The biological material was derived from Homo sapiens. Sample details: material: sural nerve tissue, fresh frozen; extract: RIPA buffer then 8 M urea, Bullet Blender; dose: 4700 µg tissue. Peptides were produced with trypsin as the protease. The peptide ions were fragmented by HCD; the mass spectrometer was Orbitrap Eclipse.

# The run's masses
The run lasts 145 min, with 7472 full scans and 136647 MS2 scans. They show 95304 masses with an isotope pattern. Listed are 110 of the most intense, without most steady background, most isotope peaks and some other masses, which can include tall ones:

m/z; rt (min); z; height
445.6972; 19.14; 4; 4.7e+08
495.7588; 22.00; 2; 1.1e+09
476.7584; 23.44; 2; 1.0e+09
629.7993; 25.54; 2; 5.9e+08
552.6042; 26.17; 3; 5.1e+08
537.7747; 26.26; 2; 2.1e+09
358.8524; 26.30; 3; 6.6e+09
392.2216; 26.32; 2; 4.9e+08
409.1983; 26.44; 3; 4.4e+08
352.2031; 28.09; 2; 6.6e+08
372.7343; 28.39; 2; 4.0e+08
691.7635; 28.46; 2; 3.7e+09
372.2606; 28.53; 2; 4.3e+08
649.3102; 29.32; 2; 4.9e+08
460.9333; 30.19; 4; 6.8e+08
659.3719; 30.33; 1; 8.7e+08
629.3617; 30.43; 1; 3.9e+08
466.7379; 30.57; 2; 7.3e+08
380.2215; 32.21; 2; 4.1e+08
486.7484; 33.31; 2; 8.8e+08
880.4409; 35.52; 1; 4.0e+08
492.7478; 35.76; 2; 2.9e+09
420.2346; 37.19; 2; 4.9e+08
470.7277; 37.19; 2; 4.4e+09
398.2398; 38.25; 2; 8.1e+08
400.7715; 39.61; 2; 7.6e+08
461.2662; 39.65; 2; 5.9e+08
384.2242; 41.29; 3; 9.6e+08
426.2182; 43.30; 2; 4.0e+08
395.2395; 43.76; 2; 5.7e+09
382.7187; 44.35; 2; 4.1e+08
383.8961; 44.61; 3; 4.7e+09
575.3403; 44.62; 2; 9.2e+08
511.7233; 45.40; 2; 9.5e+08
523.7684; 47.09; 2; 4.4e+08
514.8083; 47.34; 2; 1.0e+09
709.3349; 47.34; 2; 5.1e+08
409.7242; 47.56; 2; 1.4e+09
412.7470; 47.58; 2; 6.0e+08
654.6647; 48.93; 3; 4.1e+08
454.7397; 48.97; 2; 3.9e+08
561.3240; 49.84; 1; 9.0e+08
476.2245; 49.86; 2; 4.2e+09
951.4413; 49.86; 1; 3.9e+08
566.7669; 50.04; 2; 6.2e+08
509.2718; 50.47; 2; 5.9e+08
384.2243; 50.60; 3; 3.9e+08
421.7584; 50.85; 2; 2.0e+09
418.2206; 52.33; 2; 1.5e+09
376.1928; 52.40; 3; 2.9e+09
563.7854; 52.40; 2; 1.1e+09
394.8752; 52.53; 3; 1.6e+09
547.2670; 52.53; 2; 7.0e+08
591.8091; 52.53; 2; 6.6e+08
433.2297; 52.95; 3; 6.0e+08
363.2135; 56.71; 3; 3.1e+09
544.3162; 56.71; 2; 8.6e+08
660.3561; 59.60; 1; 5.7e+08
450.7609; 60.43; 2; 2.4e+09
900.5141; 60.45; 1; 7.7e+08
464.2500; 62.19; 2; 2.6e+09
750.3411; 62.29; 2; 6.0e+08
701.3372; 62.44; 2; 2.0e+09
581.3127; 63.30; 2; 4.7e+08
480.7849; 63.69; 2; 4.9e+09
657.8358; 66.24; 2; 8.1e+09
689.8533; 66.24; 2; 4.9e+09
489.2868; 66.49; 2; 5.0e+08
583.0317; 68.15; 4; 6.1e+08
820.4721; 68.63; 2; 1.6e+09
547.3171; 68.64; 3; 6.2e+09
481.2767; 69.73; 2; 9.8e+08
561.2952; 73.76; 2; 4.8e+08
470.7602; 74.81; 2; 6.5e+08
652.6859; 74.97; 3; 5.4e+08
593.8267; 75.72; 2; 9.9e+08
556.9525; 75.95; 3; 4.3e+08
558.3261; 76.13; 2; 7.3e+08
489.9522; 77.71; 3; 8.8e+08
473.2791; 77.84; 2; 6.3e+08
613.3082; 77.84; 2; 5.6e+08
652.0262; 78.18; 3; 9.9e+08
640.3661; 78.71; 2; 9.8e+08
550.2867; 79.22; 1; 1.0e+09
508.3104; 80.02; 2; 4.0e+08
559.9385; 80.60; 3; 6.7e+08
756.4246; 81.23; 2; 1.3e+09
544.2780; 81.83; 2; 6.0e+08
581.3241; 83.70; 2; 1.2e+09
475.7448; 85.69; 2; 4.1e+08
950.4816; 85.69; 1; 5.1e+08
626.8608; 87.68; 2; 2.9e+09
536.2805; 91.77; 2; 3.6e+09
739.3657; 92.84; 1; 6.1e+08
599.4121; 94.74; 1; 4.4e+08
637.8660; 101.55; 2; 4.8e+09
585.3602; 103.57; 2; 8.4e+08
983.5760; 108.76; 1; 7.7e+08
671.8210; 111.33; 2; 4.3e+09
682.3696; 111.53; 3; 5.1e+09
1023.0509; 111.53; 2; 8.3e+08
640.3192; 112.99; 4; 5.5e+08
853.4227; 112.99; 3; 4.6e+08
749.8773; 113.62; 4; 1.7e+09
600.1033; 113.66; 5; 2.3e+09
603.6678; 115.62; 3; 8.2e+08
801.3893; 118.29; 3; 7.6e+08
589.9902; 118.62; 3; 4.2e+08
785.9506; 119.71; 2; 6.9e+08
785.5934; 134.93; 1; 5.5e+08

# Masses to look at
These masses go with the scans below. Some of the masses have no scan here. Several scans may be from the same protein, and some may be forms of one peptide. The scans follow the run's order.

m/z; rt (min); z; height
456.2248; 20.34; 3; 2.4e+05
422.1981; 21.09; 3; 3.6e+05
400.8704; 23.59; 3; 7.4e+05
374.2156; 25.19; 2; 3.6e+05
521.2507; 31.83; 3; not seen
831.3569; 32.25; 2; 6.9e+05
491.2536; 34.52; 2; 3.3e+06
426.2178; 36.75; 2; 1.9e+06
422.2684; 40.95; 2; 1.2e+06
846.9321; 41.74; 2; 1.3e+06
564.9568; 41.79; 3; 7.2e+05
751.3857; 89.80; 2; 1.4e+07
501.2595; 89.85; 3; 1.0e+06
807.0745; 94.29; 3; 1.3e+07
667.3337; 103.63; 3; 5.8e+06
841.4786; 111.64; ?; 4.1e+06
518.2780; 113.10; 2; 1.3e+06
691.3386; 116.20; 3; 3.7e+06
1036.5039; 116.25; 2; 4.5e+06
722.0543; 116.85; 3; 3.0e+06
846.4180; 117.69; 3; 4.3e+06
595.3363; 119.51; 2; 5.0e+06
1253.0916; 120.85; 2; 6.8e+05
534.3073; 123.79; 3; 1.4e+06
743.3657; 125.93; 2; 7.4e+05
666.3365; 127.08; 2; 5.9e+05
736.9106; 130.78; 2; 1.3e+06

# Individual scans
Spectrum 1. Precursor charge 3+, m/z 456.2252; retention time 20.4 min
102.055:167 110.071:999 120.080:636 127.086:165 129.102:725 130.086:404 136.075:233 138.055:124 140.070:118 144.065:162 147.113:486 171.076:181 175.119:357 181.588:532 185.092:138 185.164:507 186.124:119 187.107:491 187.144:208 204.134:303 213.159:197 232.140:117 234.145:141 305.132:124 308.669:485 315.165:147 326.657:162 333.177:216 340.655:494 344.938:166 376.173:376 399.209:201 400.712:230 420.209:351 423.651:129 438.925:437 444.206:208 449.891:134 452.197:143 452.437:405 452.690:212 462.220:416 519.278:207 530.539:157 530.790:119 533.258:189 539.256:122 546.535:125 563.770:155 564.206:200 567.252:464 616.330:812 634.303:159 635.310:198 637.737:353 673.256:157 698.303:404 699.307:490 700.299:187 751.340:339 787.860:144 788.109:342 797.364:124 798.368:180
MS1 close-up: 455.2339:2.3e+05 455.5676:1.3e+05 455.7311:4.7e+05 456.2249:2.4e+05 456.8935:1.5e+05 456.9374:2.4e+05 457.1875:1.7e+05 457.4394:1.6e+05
Peak annotations: Imm-E at 102.06 | y1 at 175.12 | b6 2+ at 308.67 | y6 2+ at 376.17 | b6 at 616.33 | y6 at 751.34
Top candidate: KSEGLTQSM(ox)VDR
How sure: 85%
Protein: KAT8 regulatory NSL complex subunit 3 (KANSL3, Q9P2N6)

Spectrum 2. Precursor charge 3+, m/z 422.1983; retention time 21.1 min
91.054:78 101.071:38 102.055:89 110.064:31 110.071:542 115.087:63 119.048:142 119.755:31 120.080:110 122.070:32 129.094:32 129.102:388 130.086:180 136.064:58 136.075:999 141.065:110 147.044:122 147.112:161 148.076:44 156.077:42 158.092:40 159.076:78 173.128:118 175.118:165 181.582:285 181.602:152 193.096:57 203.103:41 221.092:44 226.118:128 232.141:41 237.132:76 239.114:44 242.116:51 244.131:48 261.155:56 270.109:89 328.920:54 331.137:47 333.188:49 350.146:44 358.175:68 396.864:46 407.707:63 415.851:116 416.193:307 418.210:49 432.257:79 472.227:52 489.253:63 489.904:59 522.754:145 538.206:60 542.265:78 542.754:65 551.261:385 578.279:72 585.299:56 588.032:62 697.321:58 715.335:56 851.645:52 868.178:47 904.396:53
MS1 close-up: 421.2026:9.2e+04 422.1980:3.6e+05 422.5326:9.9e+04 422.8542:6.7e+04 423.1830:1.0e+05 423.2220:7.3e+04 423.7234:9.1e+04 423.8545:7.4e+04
Peak annotations: Imm-E at 102.06 | Imm-H at 110.07 | y1-H2O at 129.10 | y1-NH3 at 130.09 | Imm-Y at 136.08 | internal GT-H2O at 141.07 | y1 at 147.11 | internal GT at 159.08 | y3 2+ at 181.60 | a2 at 193.10 | b2 at 221.09 | internal VH at 237.13 | internal HT at 239.11 | y2-NH3 at 244.13 | y2 at 261.16 | y6 2+ at 358.18 | y7 2+ at 407.71 | p-H2O 3+ at 416.19 | y8 2+ at 472.23 | y9 2+ at 522.75 | y10 2+ at 551.26 | y5 at 578.28 | y6-H2O at 697.32 | y6 at 715.34
Top candidate: YGTEVHTDTNK
How sure: 99%
Protein: Chloride intracellular channel protein 1 (CLIC1, O00299)

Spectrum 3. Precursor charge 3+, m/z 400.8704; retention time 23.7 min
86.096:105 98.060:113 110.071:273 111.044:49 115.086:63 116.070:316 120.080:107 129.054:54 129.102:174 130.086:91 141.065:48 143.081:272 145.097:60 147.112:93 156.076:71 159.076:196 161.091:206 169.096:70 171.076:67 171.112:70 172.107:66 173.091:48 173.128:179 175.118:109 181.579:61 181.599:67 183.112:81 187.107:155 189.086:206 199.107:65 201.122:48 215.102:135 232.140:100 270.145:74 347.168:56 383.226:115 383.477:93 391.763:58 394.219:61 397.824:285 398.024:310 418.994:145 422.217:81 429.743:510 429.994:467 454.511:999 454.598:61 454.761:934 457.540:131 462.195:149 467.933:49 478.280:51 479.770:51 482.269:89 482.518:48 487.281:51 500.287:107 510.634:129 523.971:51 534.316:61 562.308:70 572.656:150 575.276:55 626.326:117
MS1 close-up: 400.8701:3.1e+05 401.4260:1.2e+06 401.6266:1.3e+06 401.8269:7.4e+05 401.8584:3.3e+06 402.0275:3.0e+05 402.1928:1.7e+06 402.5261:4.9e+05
Peak annotations: Imm-L/I at 86.10 | b2-NH3 at 169.10 | y1 at 175.12 | y2 at 232.14 | y3 at 347.17 | y4 at 462.20 | y5 at 575.28 | b8 at 626.33
Top candidate: KGPGAGSALDDGR
How sure: 90%
Protein: AP-2 complex subunit alpha-1 (AP2A1, O95782)

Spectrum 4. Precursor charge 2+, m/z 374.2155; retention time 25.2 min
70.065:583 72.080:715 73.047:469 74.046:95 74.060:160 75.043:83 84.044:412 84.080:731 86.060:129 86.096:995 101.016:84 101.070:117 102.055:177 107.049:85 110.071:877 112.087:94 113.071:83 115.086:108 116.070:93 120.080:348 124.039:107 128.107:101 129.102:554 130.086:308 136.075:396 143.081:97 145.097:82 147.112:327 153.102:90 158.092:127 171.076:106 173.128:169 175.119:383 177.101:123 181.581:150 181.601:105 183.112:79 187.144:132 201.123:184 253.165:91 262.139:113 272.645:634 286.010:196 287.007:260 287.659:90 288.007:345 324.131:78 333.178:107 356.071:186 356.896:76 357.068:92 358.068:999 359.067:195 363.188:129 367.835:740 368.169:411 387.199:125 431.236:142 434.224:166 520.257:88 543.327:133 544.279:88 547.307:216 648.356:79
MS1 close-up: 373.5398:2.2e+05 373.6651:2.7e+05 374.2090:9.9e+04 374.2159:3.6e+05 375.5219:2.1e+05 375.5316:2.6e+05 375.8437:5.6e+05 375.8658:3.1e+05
Peak annotations: Imm-V at 72.08 | Imm-T at 74.06 | Imm-K-NH3 at 84.08 | Imm-L/I at 86.10 | y1-H2O at 129.10 | y1-NH3 at 130.09 | y1 at 147.11 | a2 at 173.13 | b2-H2O at 183.11 | b2 at 201.12 | y2 at 262.14 | y3 at 333.18 | y4 at 434.22 | y5 at 547.31 | y6 at 648.36
Top candidate: VTITADK
How sure: 95%
Protein: Immunoglobulin heavy variable 1-69 (IGHV1-69, P01742) (or a close relative)

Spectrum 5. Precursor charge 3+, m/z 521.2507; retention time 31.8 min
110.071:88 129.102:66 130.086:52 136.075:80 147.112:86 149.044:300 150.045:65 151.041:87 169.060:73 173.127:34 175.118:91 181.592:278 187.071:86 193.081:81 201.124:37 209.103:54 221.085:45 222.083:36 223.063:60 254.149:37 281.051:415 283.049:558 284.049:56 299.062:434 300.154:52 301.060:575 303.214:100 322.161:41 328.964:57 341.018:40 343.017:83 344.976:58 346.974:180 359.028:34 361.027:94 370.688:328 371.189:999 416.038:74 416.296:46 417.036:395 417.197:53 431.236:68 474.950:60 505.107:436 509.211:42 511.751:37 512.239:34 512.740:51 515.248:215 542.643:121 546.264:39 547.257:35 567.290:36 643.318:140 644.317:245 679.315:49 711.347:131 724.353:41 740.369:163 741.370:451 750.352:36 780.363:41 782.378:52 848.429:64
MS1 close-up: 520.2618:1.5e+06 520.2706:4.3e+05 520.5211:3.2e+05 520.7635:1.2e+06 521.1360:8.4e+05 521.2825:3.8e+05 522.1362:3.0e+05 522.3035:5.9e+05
Peak annotations: Imm-H at 110.07 | y1-H2O at 129.10 | y1-NH3 at 130.09 | y1 at 147.11 | b2 at 209.10 | y2 at 303.21 | y3 at 416.30 | b9-H2O 2+ at 417.20 | b5 at 509.21 | p-H2O 3+ at 515.25 | y4 at 567.29 | b7 at 679.32 | y6 at 711.35 | b8 at 780.36 | y7 at 782.38
Top candidate: AHGQDLGTAGSC(triox)LRK
How sure: 40%
Protein: Collagen alpha-1(IV) chain (COL4A1, P02462), if the peptide is right

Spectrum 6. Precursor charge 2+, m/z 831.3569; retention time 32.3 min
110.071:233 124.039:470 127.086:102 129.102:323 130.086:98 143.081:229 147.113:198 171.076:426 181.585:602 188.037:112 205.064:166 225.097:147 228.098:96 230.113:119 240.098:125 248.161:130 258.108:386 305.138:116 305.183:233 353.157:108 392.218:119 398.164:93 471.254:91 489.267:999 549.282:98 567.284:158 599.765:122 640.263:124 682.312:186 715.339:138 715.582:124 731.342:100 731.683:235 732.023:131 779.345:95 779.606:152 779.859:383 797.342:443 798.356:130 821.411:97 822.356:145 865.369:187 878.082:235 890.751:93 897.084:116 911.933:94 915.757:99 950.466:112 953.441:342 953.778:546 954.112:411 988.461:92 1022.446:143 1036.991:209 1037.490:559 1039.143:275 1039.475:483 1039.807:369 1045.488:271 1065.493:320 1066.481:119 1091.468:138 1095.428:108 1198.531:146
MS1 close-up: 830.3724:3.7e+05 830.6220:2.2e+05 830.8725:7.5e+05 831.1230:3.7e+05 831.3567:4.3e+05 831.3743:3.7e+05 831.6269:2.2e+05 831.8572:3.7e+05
Peak annotations: Imm-H at 110.07 | y1-H2O at 129.10 | y1-NH3 at 130.09 | y1 at 147.11 | b2 at 225.10 | y2 at 248.16 | y3 at 305.18 | b3 at 353.16 | y4 at 392.22 | y5-H2O at 471.25 | y5 at 489.27 | b5-H2O at 549.28 | b5 at 567.28 | y6 at 640.26 | b6 at 682.31 | b7-H2O at 779.35 | b7 at 797.34 | p-H2O 2+ at 822.36 | y8 at 865.37 | b9 at 1022.45 | y10 at 1095.43
Top candidate: HSQTIDDPQC(triox)PSGTK
How sure: 90%
Protein: Collagen alpha-1(IV) chain (COL4A1, P02462)

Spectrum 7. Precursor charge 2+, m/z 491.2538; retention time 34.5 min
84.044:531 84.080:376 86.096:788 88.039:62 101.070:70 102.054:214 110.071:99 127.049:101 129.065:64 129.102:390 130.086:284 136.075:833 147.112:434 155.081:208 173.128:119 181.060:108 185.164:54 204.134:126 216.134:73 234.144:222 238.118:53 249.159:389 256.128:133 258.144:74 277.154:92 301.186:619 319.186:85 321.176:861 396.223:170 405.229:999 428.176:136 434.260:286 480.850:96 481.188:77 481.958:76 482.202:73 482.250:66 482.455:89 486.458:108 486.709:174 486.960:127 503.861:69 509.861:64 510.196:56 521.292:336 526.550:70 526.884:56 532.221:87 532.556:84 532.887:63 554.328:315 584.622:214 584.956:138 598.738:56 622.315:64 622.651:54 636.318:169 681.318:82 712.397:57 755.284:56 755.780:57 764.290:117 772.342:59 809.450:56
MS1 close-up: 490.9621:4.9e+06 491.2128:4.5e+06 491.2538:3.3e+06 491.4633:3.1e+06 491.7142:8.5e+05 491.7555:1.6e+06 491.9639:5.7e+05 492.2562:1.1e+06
Peak annotations: Imm-K-NH3 at 84.08 | Imm-D at 88.04 | y1-H2O at 129.10 | y1-NH3 at 130.09 | y1 at 147.11 | y2 at 204.13 | internal PGT-H2O at 238.12 | internal PGT at 256.13 | y3 at 301.19 | y7-H2O 2+ at 319.19 | y9-H2O 2+ at 396.22 | y9 2+ at 405.23 | b5 at 428.18 | p-H2O 2+ at 482.25 | y6 at 554.33 | b8 at 681.32 | y8 at 712.40 | y9 at 809.45
Top candidate: GDPGTPGVPGK
How sure: 99%
Protein: Collagen alpha-1(IV) chain (COL4A1, P02462)

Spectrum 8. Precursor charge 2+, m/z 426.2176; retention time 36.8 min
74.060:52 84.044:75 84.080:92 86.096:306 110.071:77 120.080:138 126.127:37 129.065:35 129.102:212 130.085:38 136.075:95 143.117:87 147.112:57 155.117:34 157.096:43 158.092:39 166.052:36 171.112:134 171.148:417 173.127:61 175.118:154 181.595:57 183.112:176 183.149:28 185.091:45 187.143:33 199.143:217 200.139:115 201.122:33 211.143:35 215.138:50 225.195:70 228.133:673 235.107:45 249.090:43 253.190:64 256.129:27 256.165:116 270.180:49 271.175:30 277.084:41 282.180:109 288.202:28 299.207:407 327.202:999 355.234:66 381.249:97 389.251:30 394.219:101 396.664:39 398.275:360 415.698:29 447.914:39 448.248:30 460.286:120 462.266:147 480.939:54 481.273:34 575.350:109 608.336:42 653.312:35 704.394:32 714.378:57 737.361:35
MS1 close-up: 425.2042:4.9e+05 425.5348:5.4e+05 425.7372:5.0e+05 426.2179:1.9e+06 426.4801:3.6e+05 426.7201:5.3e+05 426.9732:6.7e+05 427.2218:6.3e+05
Peak annotations: Imm-E-H2O at 84.04 | Imm-L/I at 86.10 | y1-NH3 at 158.09 | y1 at 175.12 | a2 at 249.09 | y2-NH3 at 271.18 | b2 at 277.08 | y2 at 288.20 | p-CH4SO 2+ at 394.22 | y4 at 462.27 | y5 at 575.35 | y6 at 704.39
Top candidate: M(ox)ELSSLR
How sure: 85%
Protein: Immunoglobulin heavy variable 1-69 (IGHV1-69, P01742) (or a close relative)

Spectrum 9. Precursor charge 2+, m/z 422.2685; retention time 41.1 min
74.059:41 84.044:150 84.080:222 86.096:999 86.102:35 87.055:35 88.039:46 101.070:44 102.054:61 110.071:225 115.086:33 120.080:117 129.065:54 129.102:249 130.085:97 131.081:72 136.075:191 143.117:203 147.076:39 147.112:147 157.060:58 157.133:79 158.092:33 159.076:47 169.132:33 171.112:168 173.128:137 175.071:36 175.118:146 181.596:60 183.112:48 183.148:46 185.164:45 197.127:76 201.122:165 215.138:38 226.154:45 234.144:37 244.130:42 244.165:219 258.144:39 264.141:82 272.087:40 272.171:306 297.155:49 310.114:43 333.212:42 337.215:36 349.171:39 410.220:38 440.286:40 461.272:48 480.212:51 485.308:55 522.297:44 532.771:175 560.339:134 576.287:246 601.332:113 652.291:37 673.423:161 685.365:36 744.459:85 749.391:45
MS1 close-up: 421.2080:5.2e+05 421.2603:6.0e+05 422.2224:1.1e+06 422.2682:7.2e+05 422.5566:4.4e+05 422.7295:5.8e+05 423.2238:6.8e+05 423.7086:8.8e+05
Peak annotations: Imm-Q-NH3 at 84.04 | Imm-K-NH3 at 84.08 | Imm-L/I at 86.10 | Imm-Q at 101.07 | y1-H2O at 129.10 | y1-NH3 at 130.09 | a2 at 143.12 | y1 at 147.11 | b2 at 171.11 | y3 at 333.21 | y6 2+ at 337.22 | y4 at 461.27 | y5 at 560.34 | y6 at 673.42 | y7 at 744.46
Top candidate: VAIVQSVK
How sure: 99%
Protein: Annexin A6 (ANXA6, P08133)

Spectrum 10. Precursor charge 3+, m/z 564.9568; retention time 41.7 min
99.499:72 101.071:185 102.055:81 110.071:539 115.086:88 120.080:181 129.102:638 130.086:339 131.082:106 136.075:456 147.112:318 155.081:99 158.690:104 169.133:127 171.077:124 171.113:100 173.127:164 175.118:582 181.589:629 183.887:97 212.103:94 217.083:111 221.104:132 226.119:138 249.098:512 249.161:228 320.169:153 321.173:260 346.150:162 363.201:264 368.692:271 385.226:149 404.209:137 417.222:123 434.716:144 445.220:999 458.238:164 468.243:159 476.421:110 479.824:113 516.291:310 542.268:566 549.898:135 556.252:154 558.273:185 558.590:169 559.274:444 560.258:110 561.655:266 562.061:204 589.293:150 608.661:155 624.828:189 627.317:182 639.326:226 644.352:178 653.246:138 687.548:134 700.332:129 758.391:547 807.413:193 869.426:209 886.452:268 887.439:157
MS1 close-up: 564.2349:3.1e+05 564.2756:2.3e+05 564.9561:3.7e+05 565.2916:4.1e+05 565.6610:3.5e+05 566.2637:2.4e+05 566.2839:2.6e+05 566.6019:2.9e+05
Peak annotations: Imm-Q at 101.07 | Imm-H at 110.07 | y1 at 175.12 | a2 at 221.10 | b2 at 249.10 | b6 2+ at 320.17 | b3 at 346.15 | internal PPPA at 363.20 | b7 2+ at 368.69 | y3-NH3 at 385.23 | b8 2+ at 404.21 | a4 at 417.22 | b4 at 445.22 | b9 2+ at 468.24 | y4 at 516.29 | b5 at 542.27 | p-NH3 3+ at 559.27 | b11 2+ at 589.29 | y11 2+ at 624.83 | y5-NH3 at 627.32 | b6 at 639.33 | y5 at 644.35 | y6 at 758.39 | b8 at 807.41 | y7-NH3 at 869.43 | y7 at 886.45
Top candidate: (pyro)-QHPVPPPAQNQNQVR
How sure: 99%
Protein: Zyxin (ZYX, Q15942)

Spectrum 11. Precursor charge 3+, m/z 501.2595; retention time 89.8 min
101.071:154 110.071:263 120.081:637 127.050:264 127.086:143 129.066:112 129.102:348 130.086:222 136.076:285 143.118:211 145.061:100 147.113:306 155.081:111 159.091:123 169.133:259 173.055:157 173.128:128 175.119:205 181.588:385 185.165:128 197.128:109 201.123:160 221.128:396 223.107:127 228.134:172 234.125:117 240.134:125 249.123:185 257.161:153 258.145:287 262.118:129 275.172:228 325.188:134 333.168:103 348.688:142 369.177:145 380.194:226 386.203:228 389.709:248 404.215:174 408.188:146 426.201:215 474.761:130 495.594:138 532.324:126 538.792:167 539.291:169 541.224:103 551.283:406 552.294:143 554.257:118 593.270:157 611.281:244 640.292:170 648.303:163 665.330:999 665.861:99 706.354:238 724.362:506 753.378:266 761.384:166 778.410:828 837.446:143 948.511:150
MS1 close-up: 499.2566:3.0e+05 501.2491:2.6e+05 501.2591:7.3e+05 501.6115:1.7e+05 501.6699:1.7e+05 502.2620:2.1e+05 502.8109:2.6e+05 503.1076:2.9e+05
Peak annotations: Imm-Q at 101.07 | Imm-F at 120.08 | internal GP-CO at 127.09 | y1-H2O at 129.10 | y1-NH3 at 130.09 | a2 at 145.06 | y1 at 147.11 | internal GP at 155.08 | internal PV-CO at 169.13 | b2 at 173.06 | internal PV at 197.13 | internal VQ at 228.13 | internal NF-CO at 234.13 | y2-H2O at 257.16 | y2-NH3 at 258.15 | internal NF at 262.12 | y2 at 275.17 | internal PVQ at 325.19 | y5 2+ at 333.17 | internal DGPV at 369.18 | y3-H2O at 386.20 | y6 2+ at 389.71 | y3 at 404.22 | b5-H2O at 408.19 | b5 at 426.20 | y8 2+ at 474.76 | y9 2+ at 538.79 | y9 2+ M+1 at 539.29 | y4 at 551.28 | b6 at 554.26 | b7-H2O at 593.27 | b7 at 611.28 | y5-NH3 at 648.30 | y5 at 665.33 | b8-H2O at 706.35 | b8 at 724.36 | y6-NH3 at 761.38 | y6 at 778.41 | b9 at 837.45 | y8 at 948.51
Top candidate: GDGPVQGIINFEQK
How sure: 99%
Protein: Superoxide dismutase [Cu-Zn] (SOD1, P00441)

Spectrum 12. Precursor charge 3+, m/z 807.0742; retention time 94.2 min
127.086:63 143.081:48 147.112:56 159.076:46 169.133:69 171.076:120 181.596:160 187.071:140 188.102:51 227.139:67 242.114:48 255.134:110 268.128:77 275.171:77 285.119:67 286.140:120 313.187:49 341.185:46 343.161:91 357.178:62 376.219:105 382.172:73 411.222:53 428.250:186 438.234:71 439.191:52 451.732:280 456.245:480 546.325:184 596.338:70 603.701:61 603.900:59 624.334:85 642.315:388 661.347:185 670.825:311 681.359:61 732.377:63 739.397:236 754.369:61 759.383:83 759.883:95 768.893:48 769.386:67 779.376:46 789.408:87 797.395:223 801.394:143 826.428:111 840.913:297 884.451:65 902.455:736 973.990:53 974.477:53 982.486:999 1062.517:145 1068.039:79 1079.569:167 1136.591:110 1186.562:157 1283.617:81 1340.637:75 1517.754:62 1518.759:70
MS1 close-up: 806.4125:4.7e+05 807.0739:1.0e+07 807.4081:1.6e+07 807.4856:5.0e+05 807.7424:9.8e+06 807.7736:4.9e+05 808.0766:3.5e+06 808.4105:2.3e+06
Peak annotations: nothing assigned
Top candidate: none found

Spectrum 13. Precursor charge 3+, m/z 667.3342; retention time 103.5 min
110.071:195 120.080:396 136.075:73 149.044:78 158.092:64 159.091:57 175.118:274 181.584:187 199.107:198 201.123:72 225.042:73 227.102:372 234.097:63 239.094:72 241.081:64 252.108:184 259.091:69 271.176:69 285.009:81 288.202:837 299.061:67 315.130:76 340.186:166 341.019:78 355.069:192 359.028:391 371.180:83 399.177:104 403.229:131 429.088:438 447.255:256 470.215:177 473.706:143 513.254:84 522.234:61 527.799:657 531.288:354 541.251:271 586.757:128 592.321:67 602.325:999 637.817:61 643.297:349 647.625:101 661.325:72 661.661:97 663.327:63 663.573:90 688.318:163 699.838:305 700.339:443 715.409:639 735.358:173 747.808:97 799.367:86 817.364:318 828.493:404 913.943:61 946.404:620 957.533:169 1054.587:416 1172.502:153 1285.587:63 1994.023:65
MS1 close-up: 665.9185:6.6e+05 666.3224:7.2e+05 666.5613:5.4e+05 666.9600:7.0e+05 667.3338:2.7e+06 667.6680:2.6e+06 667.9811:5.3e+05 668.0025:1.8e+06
Peak annotations: Imm-H at 110.07 | Imm-F at 120.08 | y1-NH3 at 158.09 | y1 at 175.12 | internal EP-CO at 199.11 | internal EP at 227.10 | b3-H2O at 234.10 | internal EE-H2O at 241.08 | b3 at 252.11 | internal EE at 259.09 | y2-NH3 at 271.18 | y2 at 288.20 | internal AQD at 315.13 | internal PEL at 340.19 | a4 at 371.18 | b4 at 399.18 | y3 at 403.23 | b5 at 470.22 | b9 2+ at 473.71 | a6 at 513.25 | b10 2+ at 522.23 | y9 2+ at 527.80 | y4 at 531.29 | b6 at 541.25 | b11 2+ at 586.76 | y10 2+ at 592.32 | y5 at 602.33 | b12 2+ at 643.30 | p-H2O 3+ at 661.33 | p-NH3 3+ at 661.66 | b7 at 688.32 | b13 2+ at 699.84 | b13 2+ M+1 at 700.34 | y6 at 715.41 | b14 2+ at 735.36 | b8 at 817.36 | y7 at 828.49 | b9 at 946.40 | y8 at 957.53 | y9 at 1054.59 | b11 at 1172.50 | b12 at 1285.59
Top candidate: GGHFAAFEEPELLAQDIR
How sure: 99%
Protein: Epoxide hydrolase 1 (EPHX1, P07099)

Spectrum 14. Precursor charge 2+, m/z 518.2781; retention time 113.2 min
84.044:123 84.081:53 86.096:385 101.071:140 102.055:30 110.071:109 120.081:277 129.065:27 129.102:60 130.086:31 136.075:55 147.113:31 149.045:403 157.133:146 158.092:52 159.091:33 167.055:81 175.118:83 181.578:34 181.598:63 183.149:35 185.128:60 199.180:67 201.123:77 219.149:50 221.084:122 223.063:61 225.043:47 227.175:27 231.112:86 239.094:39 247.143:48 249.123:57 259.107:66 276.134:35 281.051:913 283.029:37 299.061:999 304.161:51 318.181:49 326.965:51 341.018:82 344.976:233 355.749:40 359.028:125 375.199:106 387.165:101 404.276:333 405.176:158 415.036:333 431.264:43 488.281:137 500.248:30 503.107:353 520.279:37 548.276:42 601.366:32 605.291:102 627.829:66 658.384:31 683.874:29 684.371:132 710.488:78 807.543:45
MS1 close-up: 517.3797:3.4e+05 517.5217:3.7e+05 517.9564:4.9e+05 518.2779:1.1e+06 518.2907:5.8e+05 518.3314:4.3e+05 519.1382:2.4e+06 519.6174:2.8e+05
Peak annotations: Imm-E-H2O at 84.04 | Imm-L/I at 86.10 | Imm-E at 102.06 | y1-NH3 at 158.09 | y1 at 175.12 | a2 at 199.18 | b2 at 227.18 | y2 at 304.16 | y3 at 375.20 | y4 at 488.28 | a5 at 520.28 | b5 at 548.28 | y5 at 601.37 | y6 at 658.38
Top candidate: LLC(triox)GLLAER
How sure: 40%
Protein: Macrophage migration inhibitory factor (MIF, P14174), if the peptide is right

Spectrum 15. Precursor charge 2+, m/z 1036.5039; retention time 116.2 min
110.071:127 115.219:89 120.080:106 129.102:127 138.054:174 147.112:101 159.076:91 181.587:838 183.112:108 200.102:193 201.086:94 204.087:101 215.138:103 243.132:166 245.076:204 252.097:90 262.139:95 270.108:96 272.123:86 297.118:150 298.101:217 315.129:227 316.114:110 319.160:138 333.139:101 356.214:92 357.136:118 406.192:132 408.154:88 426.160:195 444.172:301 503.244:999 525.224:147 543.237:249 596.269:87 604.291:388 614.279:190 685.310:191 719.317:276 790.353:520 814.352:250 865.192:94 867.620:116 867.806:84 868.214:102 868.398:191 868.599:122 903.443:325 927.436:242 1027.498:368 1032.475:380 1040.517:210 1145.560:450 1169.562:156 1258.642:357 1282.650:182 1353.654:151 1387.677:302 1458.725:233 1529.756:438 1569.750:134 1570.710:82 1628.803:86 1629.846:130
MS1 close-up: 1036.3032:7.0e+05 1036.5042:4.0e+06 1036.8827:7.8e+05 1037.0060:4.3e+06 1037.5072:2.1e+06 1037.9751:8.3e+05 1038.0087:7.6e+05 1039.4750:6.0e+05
Peak annotations: y1-H2O at 129.10 | y1 at 147.11 | internal AQ at 200.10 | internal AE at 201.09 | internal EI-CO at 215.14 | internal EI at 243.13 | b2 at 245.08 | y2 at 262.14 | internal AAE at 272.12 | b3-H2O at 298.10 | internal DAQ at 315.13 | b3 at 316.11 | y3 at 319.16 | internal EIL at 356.21 | internal PSGD at 357.14 | y4 at 406.19 | b4-H2O at 426.16 | b4 at 444.17 | y5 at 503.24 | b5-H2O at 525.22 | b5 at 543.24 | b6-H2O at 596.27 | y6 at 604.29 | b6 at 614.28 | b7 at 685.31 | y7 at 719.32 | y8 at 790.35 | b8 at 814.35 | y9 at 903.44 | b9 at 927.44 | p-H2O 2+ at 1027.50 | y10 at 1032.48 | b10 at 1040.52 | y11 at 1145.56 | b11 at 1169.56 | y12 at 1258.64 | b12 at 1282.65 | y13 at 1387.68 | y14 at 1458.73 | y15 at 1529.76 | b15 at 1569.75
Top candidate: EDAQVAAEILEIADTPSGDK
How sure: 99%
Protein: Annexin A6 (ANXA6, P08133)

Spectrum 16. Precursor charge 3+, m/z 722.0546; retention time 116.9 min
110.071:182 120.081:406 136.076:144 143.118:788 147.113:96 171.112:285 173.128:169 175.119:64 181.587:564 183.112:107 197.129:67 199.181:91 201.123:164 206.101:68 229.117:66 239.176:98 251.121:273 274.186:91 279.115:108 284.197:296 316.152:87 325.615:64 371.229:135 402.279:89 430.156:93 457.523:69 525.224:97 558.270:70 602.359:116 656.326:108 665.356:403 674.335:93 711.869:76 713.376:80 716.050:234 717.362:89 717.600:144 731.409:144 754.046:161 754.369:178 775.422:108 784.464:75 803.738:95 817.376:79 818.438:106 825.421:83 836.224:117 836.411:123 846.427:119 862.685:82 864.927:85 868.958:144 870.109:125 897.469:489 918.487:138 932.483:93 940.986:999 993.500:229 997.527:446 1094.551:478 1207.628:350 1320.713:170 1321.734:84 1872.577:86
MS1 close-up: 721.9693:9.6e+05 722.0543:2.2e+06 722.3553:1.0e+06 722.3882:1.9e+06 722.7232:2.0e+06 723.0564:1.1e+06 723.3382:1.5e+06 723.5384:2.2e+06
Peak annotations: Imm-F at 120.08 | a2 at 143.12 | y1 at 147.11 | b2 at 171.11 | internal LS-CO at 173.13 | internal LS-H2O at 183.11 | internal LS at 201.12 | internal DL at 229.12 | b3 at 284.20 | internal SDL at 316.15 | b4 at 371.23 | y3 at 402.28 | y5 at 602.36 | y18 3+ at 665.36 | p-H2O 3+ at 716.05 | y6 at 731.41 | y14 2+ at 818.44 | y7 at 846.43 | y15 2+ at 868.96 | y16 2+ at 897.47 | y17-NH3 2+ at 932.48 | y17 2+ at 940.99 | y8 at 993.50 | y18 2+ at 997.53 | y9 at 1094.55 | y10 at 1207.63 | y11 at 1320.71
Top candidate: GILSGTSDLLLTFDEAEVRK
How sure: 99%
Protein: Vinculin (VCL, P18206)

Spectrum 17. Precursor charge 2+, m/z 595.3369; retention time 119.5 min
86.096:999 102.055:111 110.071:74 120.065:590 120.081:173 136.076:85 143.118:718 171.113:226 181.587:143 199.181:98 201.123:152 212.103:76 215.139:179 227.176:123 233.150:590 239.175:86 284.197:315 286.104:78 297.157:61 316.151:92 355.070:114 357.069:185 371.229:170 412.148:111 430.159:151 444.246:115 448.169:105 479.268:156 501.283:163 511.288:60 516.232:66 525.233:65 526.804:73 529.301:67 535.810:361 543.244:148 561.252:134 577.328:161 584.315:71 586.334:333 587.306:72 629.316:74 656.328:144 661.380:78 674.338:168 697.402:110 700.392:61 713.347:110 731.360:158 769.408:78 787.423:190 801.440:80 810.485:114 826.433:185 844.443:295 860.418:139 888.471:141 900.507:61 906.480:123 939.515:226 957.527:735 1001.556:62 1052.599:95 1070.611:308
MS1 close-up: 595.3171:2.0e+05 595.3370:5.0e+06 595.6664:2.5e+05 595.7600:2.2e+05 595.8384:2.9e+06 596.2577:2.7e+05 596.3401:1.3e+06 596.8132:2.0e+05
Relative to scan 16, this peptide measures about 974.48 Da lighter. The peaks in common include scan 16's b2, b3 and b4. Moved by the same mass: that scan's y9 to 120.07 (y1 here), y10 to 233.15 (y2 here).
Peak annotations: Imm-L/I at 86.10 | y1-H2O at 102.06 | y1 at 120.07 | a2 at 143.12 | b2 at 171.11 | internal IL-CO at 199.18 | internal LS at 201.12 | y2-H2O at 215.14 | internal IL at 227.18 | y2 at 233.15 | b3 at 284.20 | internal SDL at 316.15 | b4 at 371.23 | b6-H2O at 511.29 | b6 at 529.30 | p-H2O 2+ at 586.33 | y6 at 661.38 | b8-H2O at 713.35 | b8 at 731.36 | y8-H2O at 801.44 | b9-H2O at 826.43 | b9 at 844.44 | y9-H2O at 888.47 | y9 at 906.48 | b10-H2O at 939.52 | b10 at 957.53 | y10-H2O at 1001.56 | b11-H2O at 1052.60 | b11 at 1070.61
Top candidate: GILSGTSDLLLT
How sure: 99%
Protein: Vinculin (VCL, P18206)

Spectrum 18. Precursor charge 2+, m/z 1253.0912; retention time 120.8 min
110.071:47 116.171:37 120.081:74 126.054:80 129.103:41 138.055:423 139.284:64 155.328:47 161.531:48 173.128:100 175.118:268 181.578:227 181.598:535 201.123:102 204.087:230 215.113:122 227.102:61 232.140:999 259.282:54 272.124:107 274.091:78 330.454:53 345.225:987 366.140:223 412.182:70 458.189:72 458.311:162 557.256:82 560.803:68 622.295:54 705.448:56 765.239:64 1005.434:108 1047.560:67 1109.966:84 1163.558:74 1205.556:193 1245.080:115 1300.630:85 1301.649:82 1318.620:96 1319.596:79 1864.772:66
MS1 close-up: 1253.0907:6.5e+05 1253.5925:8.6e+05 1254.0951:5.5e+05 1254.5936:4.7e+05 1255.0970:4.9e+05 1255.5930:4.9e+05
Peak annotations: Imm-H at 110.07 | internal SI-CO at 173.13 | y1 at 175.12 | internal SI at 201.12 | y2-NH3 at 215.11 | y2 at 232.14 | b3 at 272.12 | y3 at 345.23 | b5 at 458.19 | y4 at 458.31 | b6 at 557.26 | y9 at 1005.43 | y11 at 1205.56 | b13 at 1300.63
Top candidate: DGVADVSIEDSVISLSGDHC(triox)IIGR
How sure: 35%
Protein: Superoxide dismutase [Cu-Zn] (SOD1, P00441), if the peptide is right

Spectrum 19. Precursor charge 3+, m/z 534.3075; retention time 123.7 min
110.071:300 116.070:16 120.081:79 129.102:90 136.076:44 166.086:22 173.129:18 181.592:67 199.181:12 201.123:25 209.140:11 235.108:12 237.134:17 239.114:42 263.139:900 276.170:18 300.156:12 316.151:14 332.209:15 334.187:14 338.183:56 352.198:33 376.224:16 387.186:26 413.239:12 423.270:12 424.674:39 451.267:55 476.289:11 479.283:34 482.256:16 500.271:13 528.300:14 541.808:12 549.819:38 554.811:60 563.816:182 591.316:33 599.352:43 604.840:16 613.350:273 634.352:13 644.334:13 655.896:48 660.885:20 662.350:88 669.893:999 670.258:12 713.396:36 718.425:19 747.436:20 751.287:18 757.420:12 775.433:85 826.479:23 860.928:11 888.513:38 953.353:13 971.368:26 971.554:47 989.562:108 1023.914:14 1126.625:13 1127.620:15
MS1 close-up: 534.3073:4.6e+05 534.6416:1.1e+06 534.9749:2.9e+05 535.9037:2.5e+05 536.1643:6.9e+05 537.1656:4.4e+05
Peak annotations: Imm-H at 110.07 | Imm-F at 120.08 | y1 at 166.09 | internal SL-CO at 173.13 | internal SL at 201.12 | internal HV-CO at 209.14 | internal FS at 235.11 | internal HV at 237.13 | internal TH at 239.11 | y2 at 263.14 | b2 at 276.17 | internal LDA at 300.16 | internal SLD at 316.15 | internal ITH-H2O at 334.19 | internal THV at 338.18 | internal ITH at 352.20 | y3 at 376.22 | internal SLDA at 387.19 | internal LDAL at 413.24 | internal ITHV at 451.27 | b4 at 476.29 | p-H2O 3+ at 528.30 | b10-H2O 2+ at 554.81 | b10 2+ at 563.82 | b5 at 591.32 | b11-NH3 2+ at 604.84 | b11 2+ at 613.35 | a6 at 634.35 | b6-H2O at 644.33 | b12-H2O 2+ at 660.89 | b6 at 662.35 | b12 2+ at 669.89 | y6 at 713.40 | b13 2+ at 718.43 | a7 at 747.44 | b7-H2O at 757.42 | b7 at 775.43 | y7 at 826.48 | b8 at 888.51 | b9-H2O at 971.55 | b9 at 989.56 | b10 at 1126.63 | b10 M+1 at 1127.62
Top candidate: KFSLDALITHVLPF
How sure: 99%
Protein: All-trans-retinol dehydrogenase [NAD(+)] ADH1B (ADH1B, P00325) (or a close relative)

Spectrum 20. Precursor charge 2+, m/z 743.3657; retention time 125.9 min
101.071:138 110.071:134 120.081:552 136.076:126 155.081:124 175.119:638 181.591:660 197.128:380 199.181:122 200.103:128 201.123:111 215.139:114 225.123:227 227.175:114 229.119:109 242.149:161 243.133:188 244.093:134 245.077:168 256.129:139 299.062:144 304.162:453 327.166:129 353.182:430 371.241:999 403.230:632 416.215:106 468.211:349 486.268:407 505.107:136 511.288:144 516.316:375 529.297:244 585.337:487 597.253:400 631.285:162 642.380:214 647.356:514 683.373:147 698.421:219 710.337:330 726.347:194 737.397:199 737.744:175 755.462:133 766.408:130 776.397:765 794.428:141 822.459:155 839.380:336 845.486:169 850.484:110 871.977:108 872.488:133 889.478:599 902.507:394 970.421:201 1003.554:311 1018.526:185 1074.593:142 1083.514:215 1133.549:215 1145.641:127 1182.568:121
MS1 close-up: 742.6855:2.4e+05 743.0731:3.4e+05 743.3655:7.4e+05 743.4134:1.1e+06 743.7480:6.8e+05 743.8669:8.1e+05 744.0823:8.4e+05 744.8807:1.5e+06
Peak annotations: Imm-Q at 101.07 | y1 at 175.12 | a2 at 197.13 | internal VE-CO at 201.12 | internal EL-CO at 215.14 | b2 at 225.12 | internal VE at 229.12 | internal LQ at 242.15 | internal EL at 243.13 | internal QD at 244.09 | internal DE at 245.08 | y2 at 304.16 | b3 at 353.18 | y3 at 403.23 | b4 at 468.21 | y4 at 516.32 | b5 at 597.25 | y5 at 647.36 | b6 at 710.34 | y6 at 776.40 | b7 at 839.38 | y7 at 889.48 | b8 at 970.42 | y8 at 1018.53 | b9 at 1083.51 | y9 at 1133.55 | b10 at 1182.57
Top candidate: (pyro)-QLQDELEMLVER
How sure: 99%
Protein: 26S proteasome non-ATPase regulatory subunit 2 (PSMD2, Q13200)
Probable second peptide in the scan: ATTAALLLEAQAATGFLVDPVR (3+), giving y3 at 371.24 | b5 at 416.22 | y4 at 486.27 | b6 at 529.30 | y5 at 585.34 | b7 at 642.38 | y6 at 698.42 | y7 at 845.49 | y8 at 902.51 | y9 at 1003.55 | y10 at 1074.59 | y11 at 1145.64

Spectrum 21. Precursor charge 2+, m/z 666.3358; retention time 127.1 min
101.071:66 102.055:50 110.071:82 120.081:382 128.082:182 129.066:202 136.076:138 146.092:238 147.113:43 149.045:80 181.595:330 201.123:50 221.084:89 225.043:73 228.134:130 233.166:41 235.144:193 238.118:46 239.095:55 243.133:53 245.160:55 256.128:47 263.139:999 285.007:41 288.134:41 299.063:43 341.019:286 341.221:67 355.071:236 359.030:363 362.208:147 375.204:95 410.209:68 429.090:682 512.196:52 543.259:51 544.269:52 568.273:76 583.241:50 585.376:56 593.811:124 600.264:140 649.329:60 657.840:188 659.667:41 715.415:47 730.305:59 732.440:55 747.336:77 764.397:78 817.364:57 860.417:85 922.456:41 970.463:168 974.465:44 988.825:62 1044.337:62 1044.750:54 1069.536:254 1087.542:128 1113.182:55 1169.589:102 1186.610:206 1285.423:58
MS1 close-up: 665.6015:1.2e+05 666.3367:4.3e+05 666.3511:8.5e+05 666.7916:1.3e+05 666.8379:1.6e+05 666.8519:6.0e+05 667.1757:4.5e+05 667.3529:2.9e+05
Peak annotations: Imm-F at 120.08 | Imm-Y at 136.08 | a2 at 235.14 | internal PTG-H2O at 238.12 | internal PTG at 256.13 | b2 at 263.14 | b3 at 362.21 | y3 at 410.21 | y5 at 568.27 | b7 at 764.40 | b9 at 922.46 | y9 at 970.46 | b10 at 1069.54
Top candidate: VYVPTGFSAFPF
How sure: 45%
Protein: Epoxide hydrolase 1 (EPHX1, P07099), if the peptide is right

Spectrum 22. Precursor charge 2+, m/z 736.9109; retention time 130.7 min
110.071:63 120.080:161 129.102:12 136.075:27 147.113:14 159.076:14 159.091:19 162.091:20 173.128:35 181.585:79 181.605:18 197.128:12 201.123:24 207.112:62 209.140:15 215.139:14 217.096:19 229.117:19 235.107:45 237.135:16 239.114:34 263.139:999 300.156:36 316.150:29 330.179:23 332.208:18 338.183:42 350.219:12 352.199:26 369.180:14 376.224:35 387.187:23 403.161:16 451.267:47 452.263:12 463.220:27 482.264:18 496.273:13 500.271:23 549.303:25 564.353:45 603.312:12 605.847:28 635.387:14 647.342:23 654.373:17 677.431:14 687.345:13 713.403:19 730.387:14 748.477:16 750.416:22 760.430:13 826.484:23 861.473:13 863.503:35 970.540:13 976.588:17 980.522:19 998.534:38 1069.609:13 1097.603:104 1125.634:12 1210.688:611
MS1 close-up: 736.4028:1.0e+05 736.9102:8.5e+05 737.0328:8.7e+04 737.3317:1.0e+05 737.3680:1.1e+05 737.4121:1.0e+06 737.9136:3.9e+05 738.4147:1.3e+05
Compared with scan 19, the neutral mass is about 128.09 Da lighter. The peaks in common include that scan's y2, y3, y6 and y7. Shifted by that mass: that scan's b5 to 463.22 (b4 here), b7 to 647.34 (b6 here), b8 to 760.43 (b7 here), b9 to 861.47 (b8 here), b10 to 998.53 (b9 here).
Peak annotations: Imm-H at 110.07 | Imm-F at 120.08 | internal SL-CO at 173.13 | internal IT-H2O at 197.13 | internal SL at 201.12 | a2 at 207.11 | internal HV-CO at 209.14 | internal IT at 215.14 | b2-H2O at 217.10 | internal LD at 229.12 | b2 at 235.11 | internal HV at 237.14 | internal TH at 239.11 | y2 at 263.14 | internal LDA at 300.16 | internal SLD at 316.15 | b3-H2O at 330.18 | internal THV at 338.18 | internal HVL at 350.22 | internal ITH at 352.20 | y3 at 376.22 | internal SLDA at 387.19 | internal ITHV at 451.27 | b4 at 463.22 | b10 2+ at 549.30 | b11 2+ at 605.85 | b6 at 647.34 | b12 2+ at 654.37 | y6 at 713.40 | b7 at 760.43 | y7 at 826.48 | b8 at 861.47 | a9 at 970.54 | b9-H2O at 980.52 | b9 at 998.53 | a10 at 1069.61 | b10 at 1097.60 | y10 at 1125.63 | b11 at 1210.69
Top candidate: FSLDALITHVLPF
How sure: 99%
Protein: All-trans-retinol dehydrogenase [NAD(+)] ADH1B (ADH1B, P00325) (or a close relative)

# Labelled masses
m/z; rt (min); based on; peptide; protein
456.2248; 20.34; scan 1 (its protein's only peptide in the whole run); KSEGLTQSM(ox)VDR; KANSL3 (rests on one peptide)
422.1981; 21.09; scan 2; YGTEVHTDTNK; CLIC1
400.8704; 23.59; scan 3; KGPGAGSALDDGR; AP2A1
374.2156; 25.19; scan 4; VTITADK; IGHV1-69 (or a close relative)
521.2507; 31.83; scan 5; AHGQDLGTAGSC(triox)LRK (only a guess); COL4A1, if the peptide is right
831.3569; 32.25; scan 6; HSQTIDDPQC(triox)PSGTK; COL4A1
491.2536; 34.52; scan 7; GDPGTPGVPGK; COL4A1
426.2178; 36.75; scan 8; M(ox)ELSSLR; IGHV1-69 (or a close relative)
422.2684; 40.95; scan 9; VAIVQSVK; ANXA6
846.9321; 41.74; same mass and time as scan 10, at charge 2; (pyro)-QHPVPPPAQNQNQVR; ZYX
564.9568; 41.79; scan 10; (pyro)-QHPVPPPAQNQNQVR; ZYX
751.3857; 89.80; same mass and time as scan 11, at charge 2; GDGPVQGIINFEQK; SOD1
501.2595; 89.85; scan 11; GDGPVQGIINFEQK; SOD1
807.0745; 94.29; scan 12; no label; -
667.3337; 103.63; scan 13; GGHFAAFEEPELLAQDIR; EPHX1
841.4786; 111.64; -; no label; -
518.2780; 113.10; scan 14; LLC(triox)GLLAER (only a guess); MIF, if the peptide is right
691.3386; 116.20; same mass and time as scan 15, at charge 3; EDAQVAAEILEIADTPSGDK; ANXA6
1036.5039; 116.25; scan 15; EDAQVAAEILEIADTPSGDK; ANXA6
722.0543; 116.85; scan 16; GILSGTSDLLLTFDEAEVRK; VCL
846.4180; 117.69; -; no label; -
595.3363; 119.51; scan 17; GILSGTSDLLLT; VCL
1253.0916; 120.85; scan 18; DGVADVSIEDSVISLSGDHC(triox)IIGR (only a guess); SOD1, if the peptide is right
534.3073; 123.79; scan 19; KFSLDALITHVLPF; ADH1B (or a close relative)
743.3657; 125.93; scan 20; (pyro)-QLQDELEMLVER; PSMD2
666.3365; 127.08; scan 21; VYVPTGFSAFPF (only a guess); EPHX1, if the peptide is right
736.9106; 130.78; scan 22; FSLDALITHVLPF; ADH1B (or a close relative)

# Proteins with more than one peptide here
- Scans 4 and 8: 2 peptides of Immunoglobulin heavy variable 1-69 (IGHV1-69, P01742). These scans cover residues 87-93 and 100-106 of its 117 residues. Each could also come from a close relative.
- Scans 6 and 7: 2 peptides of Collagen alpha-1(IV) chain (COL4A1, P02462). These scans cover residues 969-979 and 1451-1465 of its 1669 residues. Scan 5 may belong here too.
- Scans 9 and 15: 2 peptides of Annexin A6 (ANXA6, P08133). These scans cover residues 521-540 and 591-598 of its 673 residues.
- Scans 16 and 17: 2 peptides of Vinculin (VCL, P18206). These scans cover residues 114-133 of its 1134 residues.
- Scans 19 and 22: 2 peptides of All-trans-retinol dehydrogenase [NAD(+)] ADH1B (ADH1B, P00325). These scans cover residues 340-353 of its 375 residues. Each could also come from a close relative.